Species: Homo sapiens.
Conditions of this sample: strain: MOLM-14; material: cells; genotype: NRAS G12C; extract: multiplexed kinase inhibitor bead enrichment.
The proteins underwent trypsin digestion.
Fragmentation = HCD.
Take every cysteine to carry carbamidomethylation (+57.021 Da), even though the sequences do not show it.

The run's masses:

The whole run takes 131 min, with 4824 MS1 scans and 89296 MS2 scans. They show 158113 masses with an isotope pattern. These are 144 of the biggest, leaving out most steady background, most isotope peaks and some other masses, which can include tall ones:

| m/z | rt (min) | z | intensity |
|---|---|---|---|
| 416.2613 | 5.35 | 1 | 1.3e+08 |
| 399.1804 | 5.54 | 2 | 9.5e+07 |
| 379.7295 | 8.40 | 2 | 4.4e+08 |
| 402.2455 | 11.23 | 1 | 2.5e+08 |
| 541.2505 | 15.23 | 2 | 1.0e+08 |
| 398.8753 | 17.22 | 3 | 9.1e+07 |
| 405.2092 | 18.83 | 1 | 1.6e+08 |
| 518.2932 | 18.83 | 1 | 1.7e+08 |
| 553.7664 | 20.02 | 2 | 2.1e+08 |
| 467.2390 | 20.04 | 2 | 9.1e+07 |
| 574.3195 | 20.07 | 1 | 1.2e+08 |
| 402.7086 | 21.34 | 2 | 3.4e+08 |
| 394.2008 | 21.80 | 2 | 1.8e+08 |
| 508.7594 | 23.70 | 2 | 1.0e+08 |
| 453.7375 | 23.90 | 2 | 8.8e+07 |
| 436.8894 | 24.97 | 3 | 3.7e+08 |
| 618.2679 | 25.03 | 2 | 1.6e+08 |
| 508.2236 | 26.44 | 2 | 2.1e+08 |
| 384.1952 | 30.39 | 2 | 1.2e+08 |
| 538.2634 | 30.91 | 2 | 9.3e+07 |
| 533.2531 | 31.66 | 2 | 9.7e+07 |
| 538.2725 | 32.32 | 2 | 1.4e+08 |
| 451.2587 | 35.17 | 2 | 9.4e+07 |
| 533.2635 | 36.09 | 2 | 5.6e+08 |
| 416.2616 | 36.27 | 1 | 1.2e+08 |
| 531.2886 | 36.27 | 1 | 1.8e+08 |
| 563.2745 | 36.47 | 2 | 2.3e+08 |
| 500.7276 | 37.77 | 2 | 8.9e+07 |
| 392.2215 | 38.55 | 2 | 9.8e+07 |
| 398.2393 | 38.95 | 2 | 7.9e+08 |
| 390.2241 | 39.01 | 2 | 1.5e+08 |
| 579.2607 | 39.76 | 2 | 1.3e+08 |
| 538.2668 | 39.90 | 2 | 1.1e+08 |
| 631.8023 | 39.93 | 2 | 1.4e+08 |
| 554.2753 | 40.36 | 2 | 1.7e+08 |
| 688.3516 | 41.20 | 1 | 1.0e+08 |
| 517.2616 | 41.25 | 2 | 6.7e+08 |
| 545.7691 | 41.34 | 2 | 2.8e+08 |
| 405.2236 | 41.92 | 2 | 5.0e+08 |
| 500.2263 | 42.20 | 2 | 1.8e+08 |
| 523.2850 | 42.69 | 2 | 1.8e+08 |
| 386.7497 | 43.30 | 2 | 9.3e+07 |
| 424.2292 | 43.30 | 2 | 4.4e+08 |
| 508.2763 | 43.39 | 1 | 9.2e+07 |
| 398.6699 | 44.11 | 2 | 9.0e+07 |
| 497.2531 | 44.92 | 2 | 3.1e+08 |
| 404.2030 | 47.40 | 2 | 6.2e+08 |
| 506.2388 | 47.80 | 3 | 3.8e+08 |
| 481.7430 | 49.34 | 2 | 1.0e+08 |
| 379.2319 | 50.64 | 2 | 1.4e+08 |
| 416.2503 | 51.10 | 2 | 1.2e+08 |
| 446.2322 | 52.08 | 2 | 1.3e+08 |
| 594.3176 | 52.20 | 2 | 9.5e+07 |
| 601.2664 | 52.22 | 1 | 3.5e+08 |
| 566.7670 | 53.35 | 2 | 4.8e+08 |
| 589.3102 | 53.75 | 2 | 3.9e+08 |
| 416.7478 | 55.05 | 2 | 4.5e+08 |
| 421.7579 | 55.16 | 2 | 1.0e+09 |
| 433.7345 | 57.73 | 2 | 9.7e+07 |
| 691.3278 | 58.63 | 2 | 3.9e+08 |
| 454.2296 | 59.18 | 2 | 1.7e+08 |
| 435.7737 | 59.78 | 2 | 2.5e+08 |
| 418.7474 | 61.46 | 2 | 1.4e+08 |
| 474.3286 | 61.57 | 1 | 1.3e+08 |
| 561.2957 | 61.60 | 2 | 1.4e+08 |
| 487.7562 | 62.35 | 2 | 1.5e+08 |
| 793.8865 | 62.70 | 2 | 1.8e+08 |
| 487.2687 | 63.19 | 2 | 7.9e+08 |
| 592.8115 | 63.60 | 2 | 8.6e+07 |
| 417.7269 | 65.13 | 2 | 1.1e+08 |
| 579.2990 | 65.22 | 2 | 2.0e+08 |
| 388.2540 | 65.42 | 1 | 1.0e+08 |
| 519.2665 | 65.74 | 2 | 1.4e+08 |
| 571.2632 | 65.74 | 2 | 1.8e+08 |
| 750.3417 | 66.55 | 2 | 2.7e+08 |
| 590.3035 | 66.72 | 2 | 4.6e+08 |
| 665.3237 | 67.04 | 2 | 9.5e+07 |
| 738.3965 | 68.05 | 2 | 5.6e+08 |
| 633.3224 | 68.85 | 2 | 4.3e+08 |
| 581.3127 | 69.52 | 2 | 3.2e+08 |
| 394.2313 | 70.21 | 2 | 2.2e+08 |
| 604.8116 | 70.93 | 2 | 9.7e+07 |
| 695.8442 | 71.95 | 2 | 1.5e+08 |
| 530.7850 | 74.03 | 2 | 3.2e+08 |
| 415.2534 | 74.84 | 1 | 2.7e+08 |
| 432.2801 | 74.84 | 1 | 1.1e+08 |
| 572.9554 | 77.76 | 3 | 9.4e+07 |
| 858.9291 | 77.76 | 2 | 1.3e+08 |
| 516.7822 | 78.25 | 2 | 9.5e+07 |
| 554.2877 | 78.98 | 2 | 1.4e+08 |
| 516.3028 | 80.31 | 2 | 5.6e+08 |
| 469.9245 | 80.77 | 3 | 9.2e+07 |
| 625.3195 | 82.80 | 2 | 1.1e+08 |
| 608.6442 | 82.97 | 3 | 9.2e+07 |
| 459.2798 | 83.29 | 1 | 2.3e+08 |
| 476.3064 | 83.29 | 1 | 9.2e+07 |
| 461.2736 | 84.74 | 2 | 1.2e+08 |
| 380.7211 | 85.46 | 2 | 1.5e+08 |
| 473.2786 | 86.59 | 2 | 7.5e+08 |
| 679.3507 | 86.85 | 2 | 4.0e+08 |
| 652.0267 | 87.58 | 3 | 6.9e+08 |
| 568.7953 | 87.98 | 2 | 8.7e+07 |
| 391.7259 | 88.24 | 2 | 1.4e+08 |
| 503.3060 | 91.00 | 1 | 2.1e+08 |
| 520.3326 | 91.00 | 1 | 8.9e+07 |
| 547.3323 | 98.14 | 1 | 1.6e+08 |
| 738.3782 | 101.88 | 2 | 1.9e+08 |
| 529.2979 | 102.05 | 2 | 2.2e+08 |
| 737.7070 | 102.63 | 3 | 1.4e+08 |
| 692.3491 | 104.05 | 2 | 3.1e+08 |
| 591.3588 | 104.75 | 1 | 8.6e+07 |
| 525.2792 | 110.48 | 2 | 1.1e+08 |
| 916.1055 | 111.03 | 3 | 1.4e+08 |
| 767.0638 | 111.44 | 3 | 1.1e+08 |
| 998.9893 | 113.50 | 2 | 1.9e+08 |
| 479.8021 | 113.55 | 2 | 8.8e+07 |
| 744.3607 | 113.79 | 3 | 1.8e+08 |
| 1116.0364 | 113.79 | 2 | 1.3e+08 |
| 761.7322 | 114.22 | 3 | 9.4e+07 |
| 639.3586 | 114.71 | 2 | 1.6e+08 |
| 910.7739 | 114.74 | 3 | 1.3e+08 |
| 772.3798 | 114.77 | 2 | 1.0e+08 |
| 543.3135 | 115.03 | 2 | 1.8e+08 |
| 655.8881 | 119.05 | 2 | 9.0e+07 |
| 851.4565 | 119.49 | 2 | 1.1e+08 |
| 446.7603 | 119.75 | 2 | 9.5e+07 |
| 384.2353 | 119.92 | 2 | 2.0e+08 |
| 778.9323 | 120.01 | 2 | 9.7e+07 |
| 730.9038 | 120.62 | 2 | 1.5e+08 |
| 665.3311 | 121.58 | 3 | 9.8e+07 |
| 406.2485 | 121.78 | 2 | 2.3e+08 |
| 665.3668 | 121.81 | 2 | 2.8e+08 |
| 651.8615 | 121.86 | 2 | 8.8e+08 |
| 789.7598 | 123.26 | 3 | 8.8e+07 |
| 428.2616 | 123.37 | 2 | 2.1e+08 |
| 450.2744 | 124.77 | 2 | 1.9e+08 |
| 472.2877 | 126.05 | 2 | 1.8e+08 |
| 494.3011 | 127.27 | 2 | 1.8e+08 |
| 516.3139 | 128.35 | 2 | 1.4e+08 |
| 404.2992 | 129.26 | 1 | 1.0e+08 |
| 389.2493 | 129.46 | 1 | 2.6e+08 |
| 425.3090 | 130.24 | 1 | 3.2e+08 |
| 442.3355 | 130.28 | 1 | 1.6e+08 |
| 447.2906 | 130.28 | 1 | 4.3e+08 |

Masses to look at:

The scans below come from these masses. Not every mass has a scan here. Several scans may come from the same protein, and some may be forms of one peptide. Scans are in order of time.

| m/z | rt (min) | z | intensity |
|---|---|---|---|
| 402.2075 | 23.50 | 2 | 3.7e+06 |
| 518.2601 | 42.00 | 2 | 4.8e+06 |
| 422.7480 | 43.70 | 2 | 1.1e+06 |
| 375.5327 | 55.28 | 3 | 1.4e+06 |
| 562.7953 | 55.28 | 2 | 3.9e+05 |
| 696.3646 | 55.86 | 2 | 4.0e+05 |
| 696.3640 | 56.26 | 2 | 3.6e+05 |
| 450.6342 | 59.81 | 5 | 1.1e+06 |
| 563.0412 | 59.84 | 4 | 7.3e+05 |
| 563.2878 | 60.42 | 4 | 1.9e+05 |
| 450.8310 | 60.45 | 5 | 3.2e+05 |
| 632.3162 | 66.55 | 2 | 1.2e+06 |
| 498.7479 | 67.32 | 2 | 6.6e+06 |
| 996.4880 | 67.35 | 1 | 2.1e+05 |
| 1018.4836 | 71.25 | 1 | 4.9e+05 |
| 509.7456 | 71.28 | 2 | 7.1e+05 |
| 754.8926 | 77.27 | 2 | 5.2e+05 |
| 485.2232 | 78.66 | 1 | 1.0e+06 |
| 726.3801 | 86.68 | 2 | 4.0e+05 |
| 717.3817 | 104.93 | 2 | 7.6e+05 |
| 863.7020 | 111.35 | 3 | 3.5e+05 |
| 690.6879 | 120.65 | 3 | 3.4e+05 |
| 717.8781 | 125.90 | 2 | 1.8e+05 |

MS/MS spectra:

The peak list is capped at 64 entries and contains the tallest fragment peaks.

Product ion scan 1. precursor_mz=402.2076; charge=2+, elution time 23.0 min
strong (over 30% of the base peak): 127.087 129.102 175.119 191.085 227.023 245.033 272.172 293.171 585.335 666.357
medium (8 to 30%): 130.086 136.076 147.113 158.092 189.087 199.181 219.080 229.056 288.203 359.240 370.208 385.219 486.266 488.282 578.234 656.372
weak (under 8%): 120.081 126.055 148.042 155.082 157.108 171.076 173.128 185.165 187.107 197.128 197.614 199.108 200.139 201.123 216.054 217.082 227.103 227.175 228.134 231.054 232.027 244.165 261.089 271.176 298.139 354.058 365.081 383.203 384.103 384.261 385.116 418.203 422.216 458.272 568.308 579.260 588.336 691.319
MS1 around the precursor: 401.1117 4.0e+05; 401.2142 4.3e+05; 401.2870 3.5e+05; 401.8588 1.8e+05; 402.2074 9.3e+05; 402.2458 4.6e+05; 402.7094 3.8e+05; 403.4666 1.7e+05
Annotation: y1 (175.119), y2 (288.203), y3 (359.240), y4 (488.282), y5 (585.335), y5++ (293.171), y6 (656.372), b2 (219.080), y1-H2O (157.108), y1-NH3 (158.092), y2-NH3 (271.176), y5-NH3 (568.308), b2-CH4SO (155.082), a2 (191.085), parent-CH4SO++ (370.208), int(APE) (298.139)
Likeliest peptide: M[Oxidation]APEALR
Est. probability: 0.99
Source protein: Interleukin-1 receptor-associated kinase 4 (IRAK4, Q9NWZ3)

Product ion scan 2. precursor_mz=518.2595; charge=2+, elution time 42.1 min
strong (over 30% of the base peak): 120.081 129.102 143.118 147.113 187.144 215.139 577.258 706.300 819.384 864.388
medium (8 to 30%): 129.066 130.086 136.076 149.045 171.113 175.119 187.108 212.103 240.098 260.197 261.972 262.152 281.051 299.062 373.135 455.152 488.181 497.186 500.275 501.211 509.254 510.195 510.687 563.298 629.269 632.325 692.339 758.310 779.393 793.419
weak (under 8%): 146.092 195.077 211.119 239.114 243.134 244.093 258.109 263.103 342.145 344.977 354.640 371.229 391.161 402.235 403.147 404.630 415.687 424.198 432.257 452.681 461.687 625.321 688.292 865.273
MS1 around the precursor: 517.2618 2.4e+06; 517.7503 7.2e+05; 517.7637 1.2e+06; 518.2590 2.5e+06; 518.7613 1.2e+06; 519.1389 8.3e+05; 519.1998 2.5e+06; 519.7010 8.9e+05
Annotation: y1 (147.113), y2 (260.197), y5 (632.325), y6 (779.393), y1-H2O (129.102), y1-NH3 (130.086), y3-H2O (371.229), y4-NH3 (500.275), b2-H2O (239.114), b2-NH3 (240.098), b4-H2O (501.211), b5-H2O (629.269), b6-H2O (758.310), parent-H2O++ (509.254), int(DQE) (373.135), int(QFD) (391.161), imm(F) (120.081)
Likeliest peptide: QQFDQEIK
Est. probability: 0.99
Source protein: Interleukin-1 receptor-associated kinase 4 (IRAK4, Q9NWZ3)
Probably mixed in: AVGDEMGTVR/2 at m/z 517.75, with b2 (171.113), y1 (175.119), y4 (432.257), y5 (563.298), y6 (692.339), y8 (864.388)

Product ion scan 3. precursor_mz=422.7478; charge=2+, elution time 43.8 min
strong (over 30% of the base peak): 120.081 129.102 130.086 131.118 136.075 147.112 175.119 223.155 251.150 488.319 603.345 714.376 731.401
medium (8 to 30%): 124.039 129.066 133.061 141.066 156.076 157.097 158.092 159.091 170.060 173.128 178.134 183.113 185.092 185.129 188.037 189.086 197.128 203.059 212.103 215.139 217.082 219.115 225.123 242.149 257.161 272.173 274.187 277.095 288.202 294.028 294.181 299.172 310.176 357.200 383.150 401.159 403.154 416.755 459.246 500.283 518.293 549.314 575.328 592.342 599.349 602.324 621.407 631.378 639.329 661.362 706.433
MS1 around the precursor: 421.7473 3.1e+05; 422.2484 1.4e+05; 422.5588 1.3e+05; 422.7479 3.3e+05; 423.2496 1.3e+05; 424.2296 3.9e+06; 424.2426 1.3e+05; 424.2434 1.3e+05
Annotation: y1 (175.119), y2 (288.202), y5 (603.345), y6 (731.401), b2 (242.149), y1-NH3 (158.092), y6-NH3 (714.376), y6-H2O++ (357.200), b2-NH3 (225.123)
Likeliest peptide: LQEVSLR
Est. probability: 0.50
Runners-up: IQESVLR (prob. 0.10)
The fragments do not clearly separate these candidates.

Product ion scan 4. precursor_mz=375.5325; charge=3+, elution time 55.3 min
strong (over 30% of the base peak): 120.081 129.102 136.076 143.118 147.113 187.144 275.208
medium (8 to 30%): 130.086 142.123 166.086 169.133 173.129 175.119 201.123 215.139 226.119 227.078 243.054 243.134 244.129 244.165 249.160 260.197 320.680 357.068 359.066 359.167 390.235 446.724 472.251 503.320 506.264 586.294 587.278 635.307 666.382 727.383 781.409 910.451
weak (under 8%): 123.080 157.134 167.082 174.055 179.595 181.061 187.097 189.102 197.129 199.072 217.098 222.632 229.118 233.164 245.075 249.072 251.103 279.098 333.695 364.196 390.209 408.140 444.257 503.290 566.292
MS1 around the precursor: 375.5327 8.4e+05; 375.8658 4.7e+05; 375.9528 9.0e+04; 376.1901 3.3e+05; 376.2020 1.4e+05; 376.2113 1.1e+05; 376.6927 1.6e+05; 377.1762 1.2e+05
Annotation: y1 (147.113), y2 (275.208), y3 (390.235), y4 (503.320), y5 (666.382), y5++ (333.695), y6 (781.409), y7 (910.451), b2 (215.139), y1-H2O (129.102), y1-NH3 (130.086), y7-H2O++ (446.724), b2-H2O (197.129), a2 (187.144), int(EDY) (408.140), imm(Y) (136.076)
Likeliest peptide: TIEDYIDKK
Est. probability: 0.99
Source protein: Interleukin-1 receptor-associated kinase 4 (IRAK4, Q9NWZ3)

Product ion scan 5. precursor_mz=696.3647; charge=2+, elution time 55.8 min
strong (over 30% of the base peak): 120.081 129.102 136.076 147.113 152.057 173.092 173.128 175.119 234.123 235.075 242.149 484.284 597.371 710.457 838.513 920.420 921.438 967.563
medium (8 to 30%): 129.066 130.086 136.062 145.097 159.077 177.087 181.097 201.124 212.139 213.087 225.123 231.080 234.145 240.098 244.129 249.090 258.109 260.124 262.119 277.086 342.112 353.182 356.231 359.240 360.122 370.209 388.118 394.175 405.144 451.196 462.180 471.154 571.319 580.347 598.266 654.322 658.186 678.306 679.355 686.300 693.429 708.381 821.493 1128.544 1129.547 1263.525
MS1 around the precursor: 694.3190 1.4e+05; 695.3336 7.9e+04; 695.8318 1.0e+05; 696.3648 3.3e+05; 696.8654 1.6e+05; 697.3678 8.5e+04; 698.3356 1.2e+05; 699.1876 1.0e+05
Annotation: y2 (177.087), b3 (356.231), b4 (484.284), b5 (597.371), b6 (710.457), b7 (838.513), b8 (967.563), y2-H2O (159.077), y3-H2O (260.124), b5-NH3 (580.347), b6-NH3 (693.429), b7-NH3 (821.493), int(QQL) (370.209), int(QEM[Oxidation]) (405.144)
Likeliest peptide: KVQQLLQEM[Oxidation]TAS
Est. probability: 0.99
Source protein: Interleukin-1 receptor-associated kinase 4 (IRAK4, Q9NWZ3)

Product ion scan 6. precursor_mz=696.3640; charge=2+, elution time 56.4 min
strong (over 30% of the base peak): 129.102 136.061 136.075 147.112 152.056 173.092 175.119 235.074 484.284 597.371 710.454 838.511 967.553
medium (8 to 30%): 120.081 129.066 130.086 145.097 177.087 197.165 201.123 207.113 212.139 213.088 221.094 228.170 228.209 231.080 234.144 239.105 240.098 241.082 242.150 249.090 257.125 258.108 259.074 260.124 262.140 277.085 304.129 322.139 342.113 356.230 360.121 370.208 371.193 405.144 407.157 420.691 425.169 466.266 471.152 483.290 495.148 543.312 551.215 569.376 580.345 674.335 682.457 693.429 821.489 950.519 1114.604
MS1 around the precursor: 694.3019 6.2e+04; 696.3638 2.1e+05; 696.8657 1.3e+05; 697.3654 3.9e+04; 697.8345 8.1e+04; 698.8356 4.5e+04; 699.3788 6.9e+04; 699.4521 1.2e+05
The same precursor as scan 5. The peaks in common include that scan's b3, b4, b5, b6, b7, b8 and y2.
Annotation: y2 (177.087), y4 (425.169), b2 (228.170), b3 (356.230), b4 (484.284), b5 (597.371), b6 (710.454), b7 (838.511), b8 (967.553), y3-H2O (260.124), y4-H2O (407.157), b5-NH3 (580.345), b6-NH3 (693.429), b7-NH3 (821.489), b8-NH3 (950.519), a5 (569.376), a6 (682.457), int(QQL) (370.208), int(LQE) (371.193), int(QEM[Oxidation]) (405.144), int(QQLL) (483.290)
Likeliest peptide: KVQQLLQEM[Oxidation]TAS
Est. probability: 0.99
Source protein: Interleukin-1 receptor-associated kinase 4 (IRAK4, Q9NWZ3)

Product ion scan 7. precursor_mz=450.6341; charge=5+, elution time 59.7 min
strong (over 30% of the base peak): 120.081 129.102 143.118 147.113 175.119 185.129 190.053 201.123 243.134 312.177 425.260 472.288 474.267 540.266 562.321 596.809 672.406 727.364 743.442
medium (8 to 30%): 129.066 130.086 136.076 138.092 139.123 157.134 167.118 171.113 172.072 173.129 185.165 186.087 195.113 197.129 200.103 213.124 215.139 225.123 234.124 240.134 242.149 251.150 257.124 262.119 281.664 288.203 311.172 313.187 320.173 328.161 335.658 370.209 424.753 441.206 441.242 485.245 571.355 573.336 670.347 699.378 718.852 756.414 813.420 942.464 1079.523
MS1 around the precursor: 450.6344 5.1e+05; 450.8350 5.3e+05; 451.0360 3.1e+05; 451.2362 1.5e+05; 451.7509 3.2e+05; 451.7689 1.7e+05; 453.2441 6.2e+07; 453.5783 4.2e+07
Annotation: y1 (175.119), y2 (312.177), y3 (425.260), y4 (562.321), y4++ (281.664), y5 (699.378), y6 (813.420), y7 (942.464), y8 (1079.523), y8++ (540.266), y9++ (596.809), y10++ (670.347), y11++ (727.364), y11+++ (485.245), b2 (185.129), b3 (313.187), b4 (370.209), b5 (441.242), y11-NH3++ (718.852), b2-H2O (167.118), a2 (157.134), int(GAA) (200.103), int(AQG) (257.124), int(AQGA) (328.161), imm(F) (120.081)
Likeliest peptide: IAQGAANGINFLHENHHIHR
Est. probability: 0.99
Source protein: Interleukin-1 receptor-associated kinase 4 (IRAK4, Q9NWZ3)

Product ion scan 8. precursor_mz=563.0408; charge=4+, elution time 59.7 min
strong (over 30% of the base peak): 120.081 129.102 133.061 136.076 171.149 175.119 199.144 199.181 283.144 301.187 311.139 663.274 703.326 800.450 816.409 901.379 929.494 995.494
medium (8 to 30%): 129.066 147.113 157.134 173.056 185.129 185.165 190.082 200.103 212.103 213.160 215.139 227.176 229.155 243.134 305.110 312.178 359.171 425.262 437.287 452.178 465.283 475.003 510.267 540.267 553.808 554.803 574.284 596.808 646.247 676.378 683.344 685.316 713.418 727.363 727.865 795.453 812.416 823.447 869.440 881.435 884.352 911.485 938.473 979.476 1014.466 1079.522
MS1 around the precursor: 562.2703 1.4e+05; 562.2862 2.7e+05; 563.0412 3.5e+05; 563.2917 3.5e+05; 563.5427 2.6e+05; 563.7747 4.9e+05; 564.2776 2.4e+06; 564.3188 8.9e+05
The same neutral mass as scan 7, in a different charge state and at about the same time. Shared peaks include scan 7's b2, y1, y2, y3, y8, y8++, y9++ and y11++.
Annotation: y1 (175.119), y2 (312.178), y3 (425.262), y8 (1079.522), y8++ (540.267), y9++ (596.808), y11++ (727.363), y13++ (812.416), y14++ (869.440), b2 (185.129), b8 (683.344), a2 (157.134), imm(F) (120.081), y11++ 13C (727.865)
Likeliest peptide: IAQGAANGINFLHENHHIHR
Est. probability: 0.99
Source protein: Interleukin-1 receptor-associated kinase 4 (IRAK4, Q9NWZ3)

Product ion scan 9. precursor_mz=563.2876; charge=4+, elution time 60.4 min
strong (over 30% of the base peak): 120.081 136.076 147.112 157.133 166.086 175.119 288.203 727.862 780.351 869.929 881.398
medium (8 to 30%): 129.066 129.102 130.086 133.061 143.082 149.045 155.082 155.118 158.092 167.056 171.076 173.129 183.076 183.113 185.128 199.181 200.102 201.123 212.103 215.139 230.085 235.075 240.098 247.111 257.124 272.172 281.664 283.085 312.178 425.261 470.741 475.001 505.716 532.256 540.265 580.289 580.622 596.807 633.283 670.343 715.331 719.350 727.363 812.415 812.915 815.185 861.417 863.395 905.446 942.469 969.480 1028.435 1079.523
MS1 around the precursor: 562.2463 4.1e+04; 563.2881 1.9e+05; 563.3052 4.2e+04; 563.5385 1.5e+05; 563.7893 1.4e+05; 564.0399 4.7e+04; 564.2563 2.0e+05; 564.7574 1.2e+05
Relative to scan 7, this peptide measures about 0.99 Da heavier. Recurring here: scan 7's y3, y4++, y7, y8, y8++, y9++, y10++ and y11++.
Annotation: y1 (175.119), y2 (312.178), y3 (425.261), y4++ (281.664), y7 (942.469), y8 (1079.523), y8++ (540.265), y9++ (596.807), y10++ (670.343), y11++ (727.363), y13++ (812.415), y14++ (869.929), y14+++ (580.289), y15++ (905.446), y17++ (969.480), b2 (185.128), y1-NH3 (158.092), y14-NH3++ (861.417), a2 (157.133), int(GAA) (200.102), int(AQG) (257.124), imm(F) (120.081), y14+++ 13C (580.622), y11++ 13C (727.862), y13++ 13C (812.915)
Likeliest peptide: IAQGAAN[Deamidated]GINFLHENHHIHR
Est. probability: 0.95
Source protein: Interleukin-1 receptor-associated kinase 4 (IRAK4, Q9NWZ3)

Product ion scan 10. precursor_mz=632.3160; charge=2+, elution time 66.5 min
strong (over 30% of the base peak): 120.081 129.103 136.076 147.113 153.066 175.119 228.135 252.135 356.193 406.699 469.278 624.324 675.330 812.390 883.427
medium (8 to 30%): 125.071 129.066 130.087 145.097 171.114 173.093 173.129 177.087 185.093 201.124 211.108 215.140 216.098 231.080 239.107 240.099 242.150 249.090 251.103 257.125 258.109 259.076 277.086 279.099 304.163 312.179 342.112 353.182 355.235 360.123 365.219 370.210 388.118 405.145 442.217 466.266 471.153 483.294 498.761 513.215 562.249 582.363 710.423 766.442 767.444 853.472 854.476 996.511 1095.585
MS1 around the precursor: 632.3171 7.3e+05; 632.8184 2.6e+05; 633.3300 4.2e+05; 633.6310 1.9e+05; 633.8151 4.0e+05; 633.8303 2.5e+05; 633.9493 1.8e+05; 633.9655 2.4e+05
Relative to scan 6, this peptide measures about 128.10 Da lighter. Shared peaks include that scan's y2. Moved by the same mass: that scan's b3 to 228.135 (b2 here), b4 to 356.193 (b3 here), b5 to 469.278 (b4 here), b6 to 582.363 (b5 here), b7 to 710.423 (b6 here).
Annotation: y2 (177.087), b2 (228.135), b3 (356.193), b4 (469.278), b5 (582.363), b6 (710.423), b2-NH3 (211.108)
Likeliest peptide: VQQLLQEM[Oxidation]TAS
Est. probability: 0.99
Source protein: Interleukin-1 receptor-associated kinase 4 (IRAK4, Q9NWZ3)

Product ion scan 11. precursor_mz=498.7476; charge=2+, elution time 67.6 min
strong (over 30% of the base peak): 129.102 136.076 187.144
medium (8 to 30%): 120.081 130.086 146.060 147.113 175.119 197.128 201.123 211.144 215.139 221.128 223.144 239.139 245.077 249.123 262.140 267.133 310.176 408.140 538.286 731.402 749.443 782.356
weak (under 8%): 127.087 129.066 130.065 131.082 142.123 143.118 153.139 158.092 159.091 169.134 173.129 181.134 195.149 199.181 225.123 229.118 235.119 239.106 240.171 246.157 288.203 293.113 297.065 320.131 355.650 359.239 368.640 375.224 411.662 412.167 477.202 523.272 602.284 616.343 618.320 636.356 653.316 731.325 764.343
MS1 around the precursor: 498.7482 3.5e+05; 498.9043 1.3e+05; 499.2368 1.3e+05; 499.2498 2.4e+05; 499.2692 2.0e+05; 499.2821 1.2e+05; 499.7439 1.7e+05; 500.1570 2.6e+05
Against scan 4, the neutral mass is about 128.10 Da lighter. The peaks in common include that scan's b2 and y1. Shifted by that mass: scan 4's y3 to 262.140 (y2 here), y4 to 375.224 (y3 here), y5 to 538.286 (y4 here), y6 to 653.316 (y5 here), y7 to 782.356 (y6 here).
Annotation: y1 (147.113), y2 (262.140), y3 (375.224), y4 (538.286), y5 (653.316), y6 (782.356), b2 (215.139), y1-H2O (129.102), y1-NH3 (130.086), y6-H2O (764.343), b2-H2O (197.128), a2 (187.144), int(EDY) (408.140), imm(Y) (136.076)
Likeliest peptide: TIEDYIDK
Est. probability: 0.99
Source protein: Interleukin-1 receptor-associated kinase 4 (IRAK4, Q9NWZ3)

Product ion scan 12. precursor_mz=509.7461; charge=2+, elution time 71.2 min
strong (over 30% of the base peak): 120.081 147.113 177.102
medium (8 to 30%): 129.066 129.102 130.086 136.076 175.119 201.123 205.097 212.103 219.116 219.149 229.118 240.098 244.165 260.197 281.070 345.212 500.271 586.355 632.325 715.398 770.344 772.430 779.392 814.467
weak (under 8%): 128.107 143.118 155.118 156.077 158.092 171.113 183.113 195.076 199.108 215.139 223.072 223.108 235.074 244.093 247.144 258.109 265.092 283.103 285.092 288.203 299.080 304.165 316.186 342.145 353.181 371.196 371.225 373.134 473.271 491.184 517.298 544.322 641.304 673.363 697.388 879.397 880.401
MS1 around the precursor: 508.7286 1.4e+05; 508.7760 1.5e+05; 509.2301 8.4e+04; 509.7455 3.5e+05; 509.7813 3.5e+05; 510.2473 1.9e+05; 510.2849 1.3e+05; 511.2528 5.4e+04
Against scan 2, the neutral mass is about 17.03 Da lighter. Recurring here: that scan's y1, y2, y5 and y6.
Annotation: y1 (147.113), y2 (260.197), y4 (517.298), y5 (632.325), y6 (779.392), b2 (240.098), y1-H2O (129.102), y1-NH3 (130.086), y3-H2O (371.225), y4-NH3 (500.271), b2-NH3 (223.072), a2 (212.103), int(DQE) (373.134), imm(F) (120.081)
Likeliest peptide: [Gln->pyro-Glu]-QQFDQEIK
Est. probability: 0.99
Source protein: Interleukin-1 receptor-associated kinase 4 (IRAK4, Q9NWZ3)

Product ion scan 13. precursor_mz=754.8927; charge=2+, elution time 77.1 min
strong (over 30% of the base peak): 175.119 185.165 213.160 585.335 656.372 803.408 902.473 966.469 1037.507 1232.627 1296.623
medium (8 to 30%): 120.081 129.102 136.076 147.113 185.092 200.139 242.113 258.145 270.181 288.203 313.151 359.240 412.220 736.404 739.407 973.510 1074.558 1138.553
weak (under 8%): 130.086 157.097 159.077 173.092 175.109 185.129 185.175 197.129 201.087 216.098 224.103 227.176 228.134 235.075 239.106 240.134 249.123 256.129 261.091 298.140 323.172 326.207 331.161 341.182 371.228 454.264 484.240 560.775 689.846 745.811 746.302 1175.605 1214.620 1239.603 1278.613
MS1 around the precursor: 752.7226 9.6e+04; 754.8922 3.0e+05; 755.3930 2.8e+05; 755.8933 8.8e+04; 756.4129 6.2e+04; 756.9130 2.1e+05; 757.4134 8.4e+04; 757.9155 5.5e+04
Relative to scan 1, this peptide measures about 705.37 Da heavier. Recurring here: scan 1's y1, y2, y3, y5 and y6.
Annotation: y1 (175.119), y2 (288.203), y3 (359.240), y5 (585.335), y6 (656.372), y7 (803.408), y8 (966.469), y9 (1037.507), y10 (1138.553), y11 (1239.603), y12 (1296.623), b2 (213.160), b3 (270.181), b4 (371.228), y7-CH4SO (739.407), y8-CH4SO (902.473), y9-CH4SO (973.510), y10-CH4SO (1074.558), y10-H2O++ (560.775), y11-CH4SO (1175.605), y12-CH4SO (1232.627), y12-H2O (1278.613), b5-H2O (454.264), a2 (185.165), int(VG-CO) (129.102), int(VG) (157.097), int(GT) (159.077), int(TA) (173.092), int(AL) (185.129), int(EA) (201.087), int(VGT-H2O) (240.134), int(VGT) (258.145), int(APE) (298.140), int(GTTA) (331.161), imm(Y) (136.076)
Likeliest peptide: IVGTTAYM[Oxidation]APEALR
Est. probability: 0.99
Source protein: Interleukin-1 receptor-associated kinase 4 (IRAK4, Q9NWZ3)

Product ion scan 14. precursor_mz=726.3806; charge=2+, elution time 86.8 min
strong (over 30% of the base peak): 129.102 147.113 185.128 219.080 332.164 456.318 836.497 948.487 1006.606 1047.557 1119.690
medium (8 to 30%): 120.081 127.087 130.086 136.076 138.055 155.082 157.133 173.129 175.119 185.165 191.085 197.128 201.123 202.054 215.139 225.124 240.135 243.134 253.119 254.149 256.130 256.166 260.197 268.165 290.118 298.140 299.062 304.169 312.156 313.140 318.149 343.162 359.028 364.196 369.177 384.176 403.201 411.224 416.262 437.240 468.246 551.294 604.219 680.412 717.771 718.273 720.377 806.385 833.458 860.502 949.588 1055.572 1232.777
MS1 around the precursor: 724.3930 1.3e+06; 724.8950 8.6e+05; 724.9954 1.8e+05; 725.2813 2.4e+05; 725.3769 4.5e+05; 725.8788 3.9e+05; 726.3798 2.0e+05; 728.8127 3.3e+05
Annotation: y1 (147.113), y2 (260.197), y6 (720.377), y7 (833.458), y8 (948.487), y9 (1047.557), b2 (185.128), b3 (256.166), b4 (403.201), y1-H2O (129.102), y1-NH3 (130.086), a2 (157.133)
Likeliest peptide: LAAM[Oxidation]VDITTEELK picked at isotope +2
Est. probability: 0.99
Source protein: Interleukin-1 receptor-associated kinase 4 (IRAK4, Q9NWZ3)

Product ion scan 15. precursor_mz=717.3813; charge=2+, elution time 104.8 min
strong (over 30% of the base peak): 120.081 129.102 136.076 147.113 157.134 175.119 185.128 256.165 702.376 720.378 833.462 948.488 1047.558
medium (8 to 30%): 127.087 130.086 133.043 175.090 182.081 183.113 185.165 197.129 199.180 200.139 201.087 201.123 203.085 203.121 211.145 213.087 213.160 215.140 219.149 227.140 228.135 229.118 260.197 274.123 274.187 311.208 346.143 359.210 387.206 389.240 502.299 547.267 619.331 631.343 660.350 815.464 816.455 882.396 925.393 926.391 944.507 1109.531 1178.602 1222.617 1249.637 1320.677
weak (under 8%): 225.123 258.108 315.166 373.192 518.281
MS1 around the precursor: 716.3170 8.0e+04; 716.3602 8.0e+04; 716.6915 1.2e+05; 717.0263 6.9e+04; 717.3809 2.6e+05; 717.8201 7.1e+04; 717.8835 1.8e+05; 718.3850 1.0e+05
Annotation: y1 (147.113), y2 (260.197), y3 (389.240), y4 (518.281), y5 (619.331), y6 (720.378), y7 (833.462), y8 (948.488), y9 (1047.558), y10 (1178.602), y11 (1249.637), y12 (1320.677), b2 (185.128), b3 (256.165), b4 (387.206), y1-H2O (129.102), y1-NH3 (130.086), a2 (157.134), a4 (359.210), int(AM-CO) (175.090), int(IT-H2O) (197.129), int(DI-CO) (201.123), int(AM) (203.085), int(IT) (215.140), int(DI) (229.118), int(AAM) (274.123), int(MVD) (346.143), int(AAMV) (373.192)
Likeliest peptide: LAAMVDITTEELK
Est. probability: 0.99
Source protein: Interleukin-1 receptor-associated kinase 4 (IRAK4, Q9NWZ3)
Probably mixed in: VFYHLPTGCQEIAEVEVR/3 at m/z 716.36, with y1 (175.119), y2 (274.187), y4 (502.299), b4 (547.267), y5 (631.343), b5 (660.350), y6 (702.376), y7 (815.464), y8 (944.507)

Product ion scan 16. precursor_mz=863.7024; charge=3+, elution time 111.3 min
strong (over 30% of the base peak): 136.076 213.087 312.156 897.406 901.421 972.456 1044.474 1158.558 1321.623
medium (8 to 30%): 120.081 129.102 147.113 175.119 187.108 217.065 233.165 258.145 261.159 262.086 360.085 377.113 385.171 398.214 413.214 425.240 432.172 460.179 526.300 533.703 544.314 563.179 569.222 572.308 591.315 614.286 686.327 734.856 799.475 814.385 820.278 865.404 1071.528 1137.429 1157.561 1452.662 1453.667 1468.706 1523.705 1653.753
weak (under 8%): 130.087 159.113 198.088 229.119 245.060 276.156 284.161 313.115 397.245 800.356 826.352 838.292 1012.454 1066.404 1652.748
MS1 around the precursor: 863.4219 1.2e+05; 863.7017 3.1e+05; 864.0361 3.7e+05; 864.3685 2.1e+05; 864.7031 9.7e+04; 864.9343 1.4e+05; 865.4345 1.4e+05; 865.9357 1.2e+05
Annotation: y1 (147.113), y2 (276.156), y3 (413.214), y4 (526.300), y5 (686.327), y6 (814.385), y7 (901.421), y8 (972.456), y9 (1071.528), y10 (1158.558), y11 (1321.623), y12 (1452.662), y13 (1523.705), y14 (1652.748), b2 (262.086), b3 (377.113), b5 (563.179), b8 (838.292), b10 (1066.404), b11 (1137.429), y1-H2O (129.102), y1-NH3 (130.087), y2-H2O (258.145), b2-CH4SO (198.088), b2-NH3 (245.060), b3-CH4SO (313.115), b3-NH3 (360.085), b8-H2O (820.278), int(SV-CO) (159.113), int(SV) (187.108), int(VE) (229.119), imm(Y) (136.076), y12 13C (1453.667), y14 13C (1653.753)
Likeliest peptide: M[Oxidation]NDADSTSVEAMYSVASQCLHEK
Est. probability: 0.99
Source protein: Interleukin-1 receptor-associated kinase 4 (IRAK4, Q9NWZ3)

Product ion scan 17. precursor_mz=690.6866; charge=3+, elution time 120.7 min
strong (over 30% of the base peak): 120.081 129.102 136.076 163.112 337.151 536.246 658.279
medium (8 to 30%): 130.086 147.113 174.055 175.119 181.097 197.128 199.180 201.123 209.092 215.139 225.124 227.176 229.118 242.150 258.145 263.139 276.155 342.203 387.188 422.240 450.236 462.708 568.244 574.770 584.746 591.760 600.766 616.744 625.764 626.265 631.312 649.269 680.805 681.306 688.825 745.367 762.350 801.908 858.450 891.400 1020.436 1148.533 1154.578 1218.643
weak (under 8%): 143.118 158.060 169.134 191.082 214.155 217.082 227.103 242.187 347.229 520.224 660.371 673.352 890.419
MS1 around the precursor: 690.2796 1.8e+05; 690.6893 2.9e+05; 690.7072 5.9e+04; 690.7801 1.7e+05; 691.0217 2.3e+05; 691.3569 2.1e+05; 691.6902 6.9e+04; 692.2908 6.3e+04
Annotation: y1 (147.113), y2 (276.155), y4 (520.224), y5 (649.269), y6 (762.350), y7 (891.400), y8 (1020.436), y9 (1148.533), y9++ (574.770), y10++ (631.312), y11++ (688.825), y12++ (745.367), y13++ (801.908), y14++ (858.450), b2 (227.103), y1-H2O (129.102), y1-NH3 (130.086), y2-H2O (258.145), y3-H2O (387.188), b2-H2O (209.092), b3-H2O (337.151), b4-H2O (450.236), int(LLD) (342.203)
Likeliest peptide: EPQLLLDIKEEIEDEEK
Est. probability: 0.99
Source protein: Interleukin-1 receptor-associated kinase 4 (IRAK4, Q9NWZ3)

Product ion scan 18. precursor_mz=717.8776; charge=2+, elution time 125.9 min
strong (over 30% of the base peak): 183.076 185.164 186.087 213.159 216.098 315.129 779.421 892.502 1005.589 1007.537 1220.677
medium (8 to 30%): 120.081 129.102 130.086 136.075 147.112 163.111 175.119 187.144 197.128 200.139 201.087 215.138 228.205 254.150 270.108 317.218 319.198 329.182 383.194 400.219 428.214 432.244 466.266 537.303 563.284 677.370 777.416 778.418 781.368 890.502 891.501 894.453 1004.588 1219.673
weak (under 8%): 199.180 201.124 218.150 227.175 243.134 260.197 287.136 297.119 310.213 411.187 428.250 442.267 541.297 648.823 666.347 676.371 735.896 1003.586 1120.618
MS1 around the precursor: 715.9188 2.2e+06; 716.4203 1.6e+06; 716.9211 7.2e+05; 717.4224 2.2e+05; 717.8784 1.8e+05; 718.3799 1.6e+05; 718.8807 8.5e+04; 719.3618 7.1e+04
Annotation: y1 (147.112), y2 (218.150), y3 (319.198), y4 (466.266), y5 (537.303), y6 (666.347), y7 (781.368), y8 (894.453), y9 (1007.537), y10 (1120.618), b2 (201.087), b3 (315.129), b4 (428.214), b5 (541.297), y1-H2O (129.102), y1-NH3 (130.086), y2-H2O (200.139), y2-NH3 (201.124), b2-H2O (183.076), b3-H2O (297.119), b4-NH3 (411.187), a3 (287.136), a4 (400.219), imm(F) (120.081)
Likeliest peptide: [Acetyl]-SANILLDEAFTAK
Est. probability: 0.85
Source protein: Interleukin-1 receptor-associated kinase 4 (IRAK4, Q9NWZ3)

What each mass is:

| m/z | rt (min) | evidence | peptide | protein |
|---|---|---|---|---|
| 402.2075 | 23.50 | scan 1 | M[Oxidation]APEALR | IRAK4 |
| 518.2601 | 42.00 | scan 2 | QQFDQEIK | IRAK4 |
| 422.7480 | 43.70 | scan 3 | LQEVSLR (only a guess) | - |
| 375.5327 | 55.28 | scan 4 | TIEDYIDKK | IRAK4 |
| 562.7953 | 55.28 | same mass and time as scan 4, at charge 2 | TIEDYIDKK | IRAK4 |
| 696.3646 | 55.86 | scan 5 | KVQQLLQEM[Oxidation]TAS | IRAK4 |
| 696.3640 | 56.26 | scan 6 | KVQQLLQEM[Oxidation]TAS | IRAK4 |
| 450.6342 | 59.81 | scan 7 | IAQGAANGINFLHENHHIHR | IRAK4 |
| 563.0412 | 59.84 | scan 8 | IAQGAANGINFLHENHHIHR | IRAK4 |
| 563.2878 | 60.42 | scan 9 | IAQGAAN[Deamidated]GINFLHENHHIHR | IRAK4 |
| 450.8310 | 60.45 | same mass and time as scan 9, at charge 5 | IAQGAAN[Deamidated]GINFLHENHHIHR | IRAK4 |
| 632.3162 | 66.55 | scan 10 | VQQLLQEM[Oxidation]TAS | IRAK4 |
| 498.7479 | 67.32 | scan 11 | TIEDYIDK | IRAK4 |
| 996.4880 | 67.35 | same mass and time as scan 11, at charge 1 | TIEDYIDK | IRAK4 |
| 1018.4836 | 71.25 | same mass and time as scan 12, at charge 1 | [Gln->pyro-Glu]-QQFDQEIK | IRAK4 |
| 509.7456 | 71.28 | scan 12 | [Gln->pyro-Glu]-QQFDQEIK | IRAK4 |
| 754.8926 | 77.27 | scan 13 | IVGTTAYM[Oxidation]APEALR | IRAK4 |
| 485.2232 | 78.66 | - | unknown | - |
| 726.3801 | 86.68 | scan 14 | LAAM[Oxidation]VDITTEELK picked at isotope +2 | IRAK4 |
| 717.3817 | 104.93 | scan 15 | LAAMVDITTEELK | IRAK4 |
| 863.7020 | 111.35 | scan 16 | M[Oxidation]NDADSTSVEAMYSVASQCLHEK | IRAK4 |
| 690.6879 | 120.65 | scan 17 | EPQLLLDIKEEIEDEEK | IRAK4 |
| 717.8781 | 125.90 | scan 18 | [Acetyl]-SANILLDEAFTAK | IRAK4 |

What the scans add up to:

- Scans 1, 2, 4, 5, 6, 7, 8, 9, 10, 11, 12, 13, 14, 15, 16, 17 and 18: 12 peptides of Interleukin-1 receptor-associated kinase 4 (IRAK4, Q9NWZ3). These scans cover residues 215-235, 291-310, 314-326, 348-361, 392-440 and 449-460 of its 460 residues.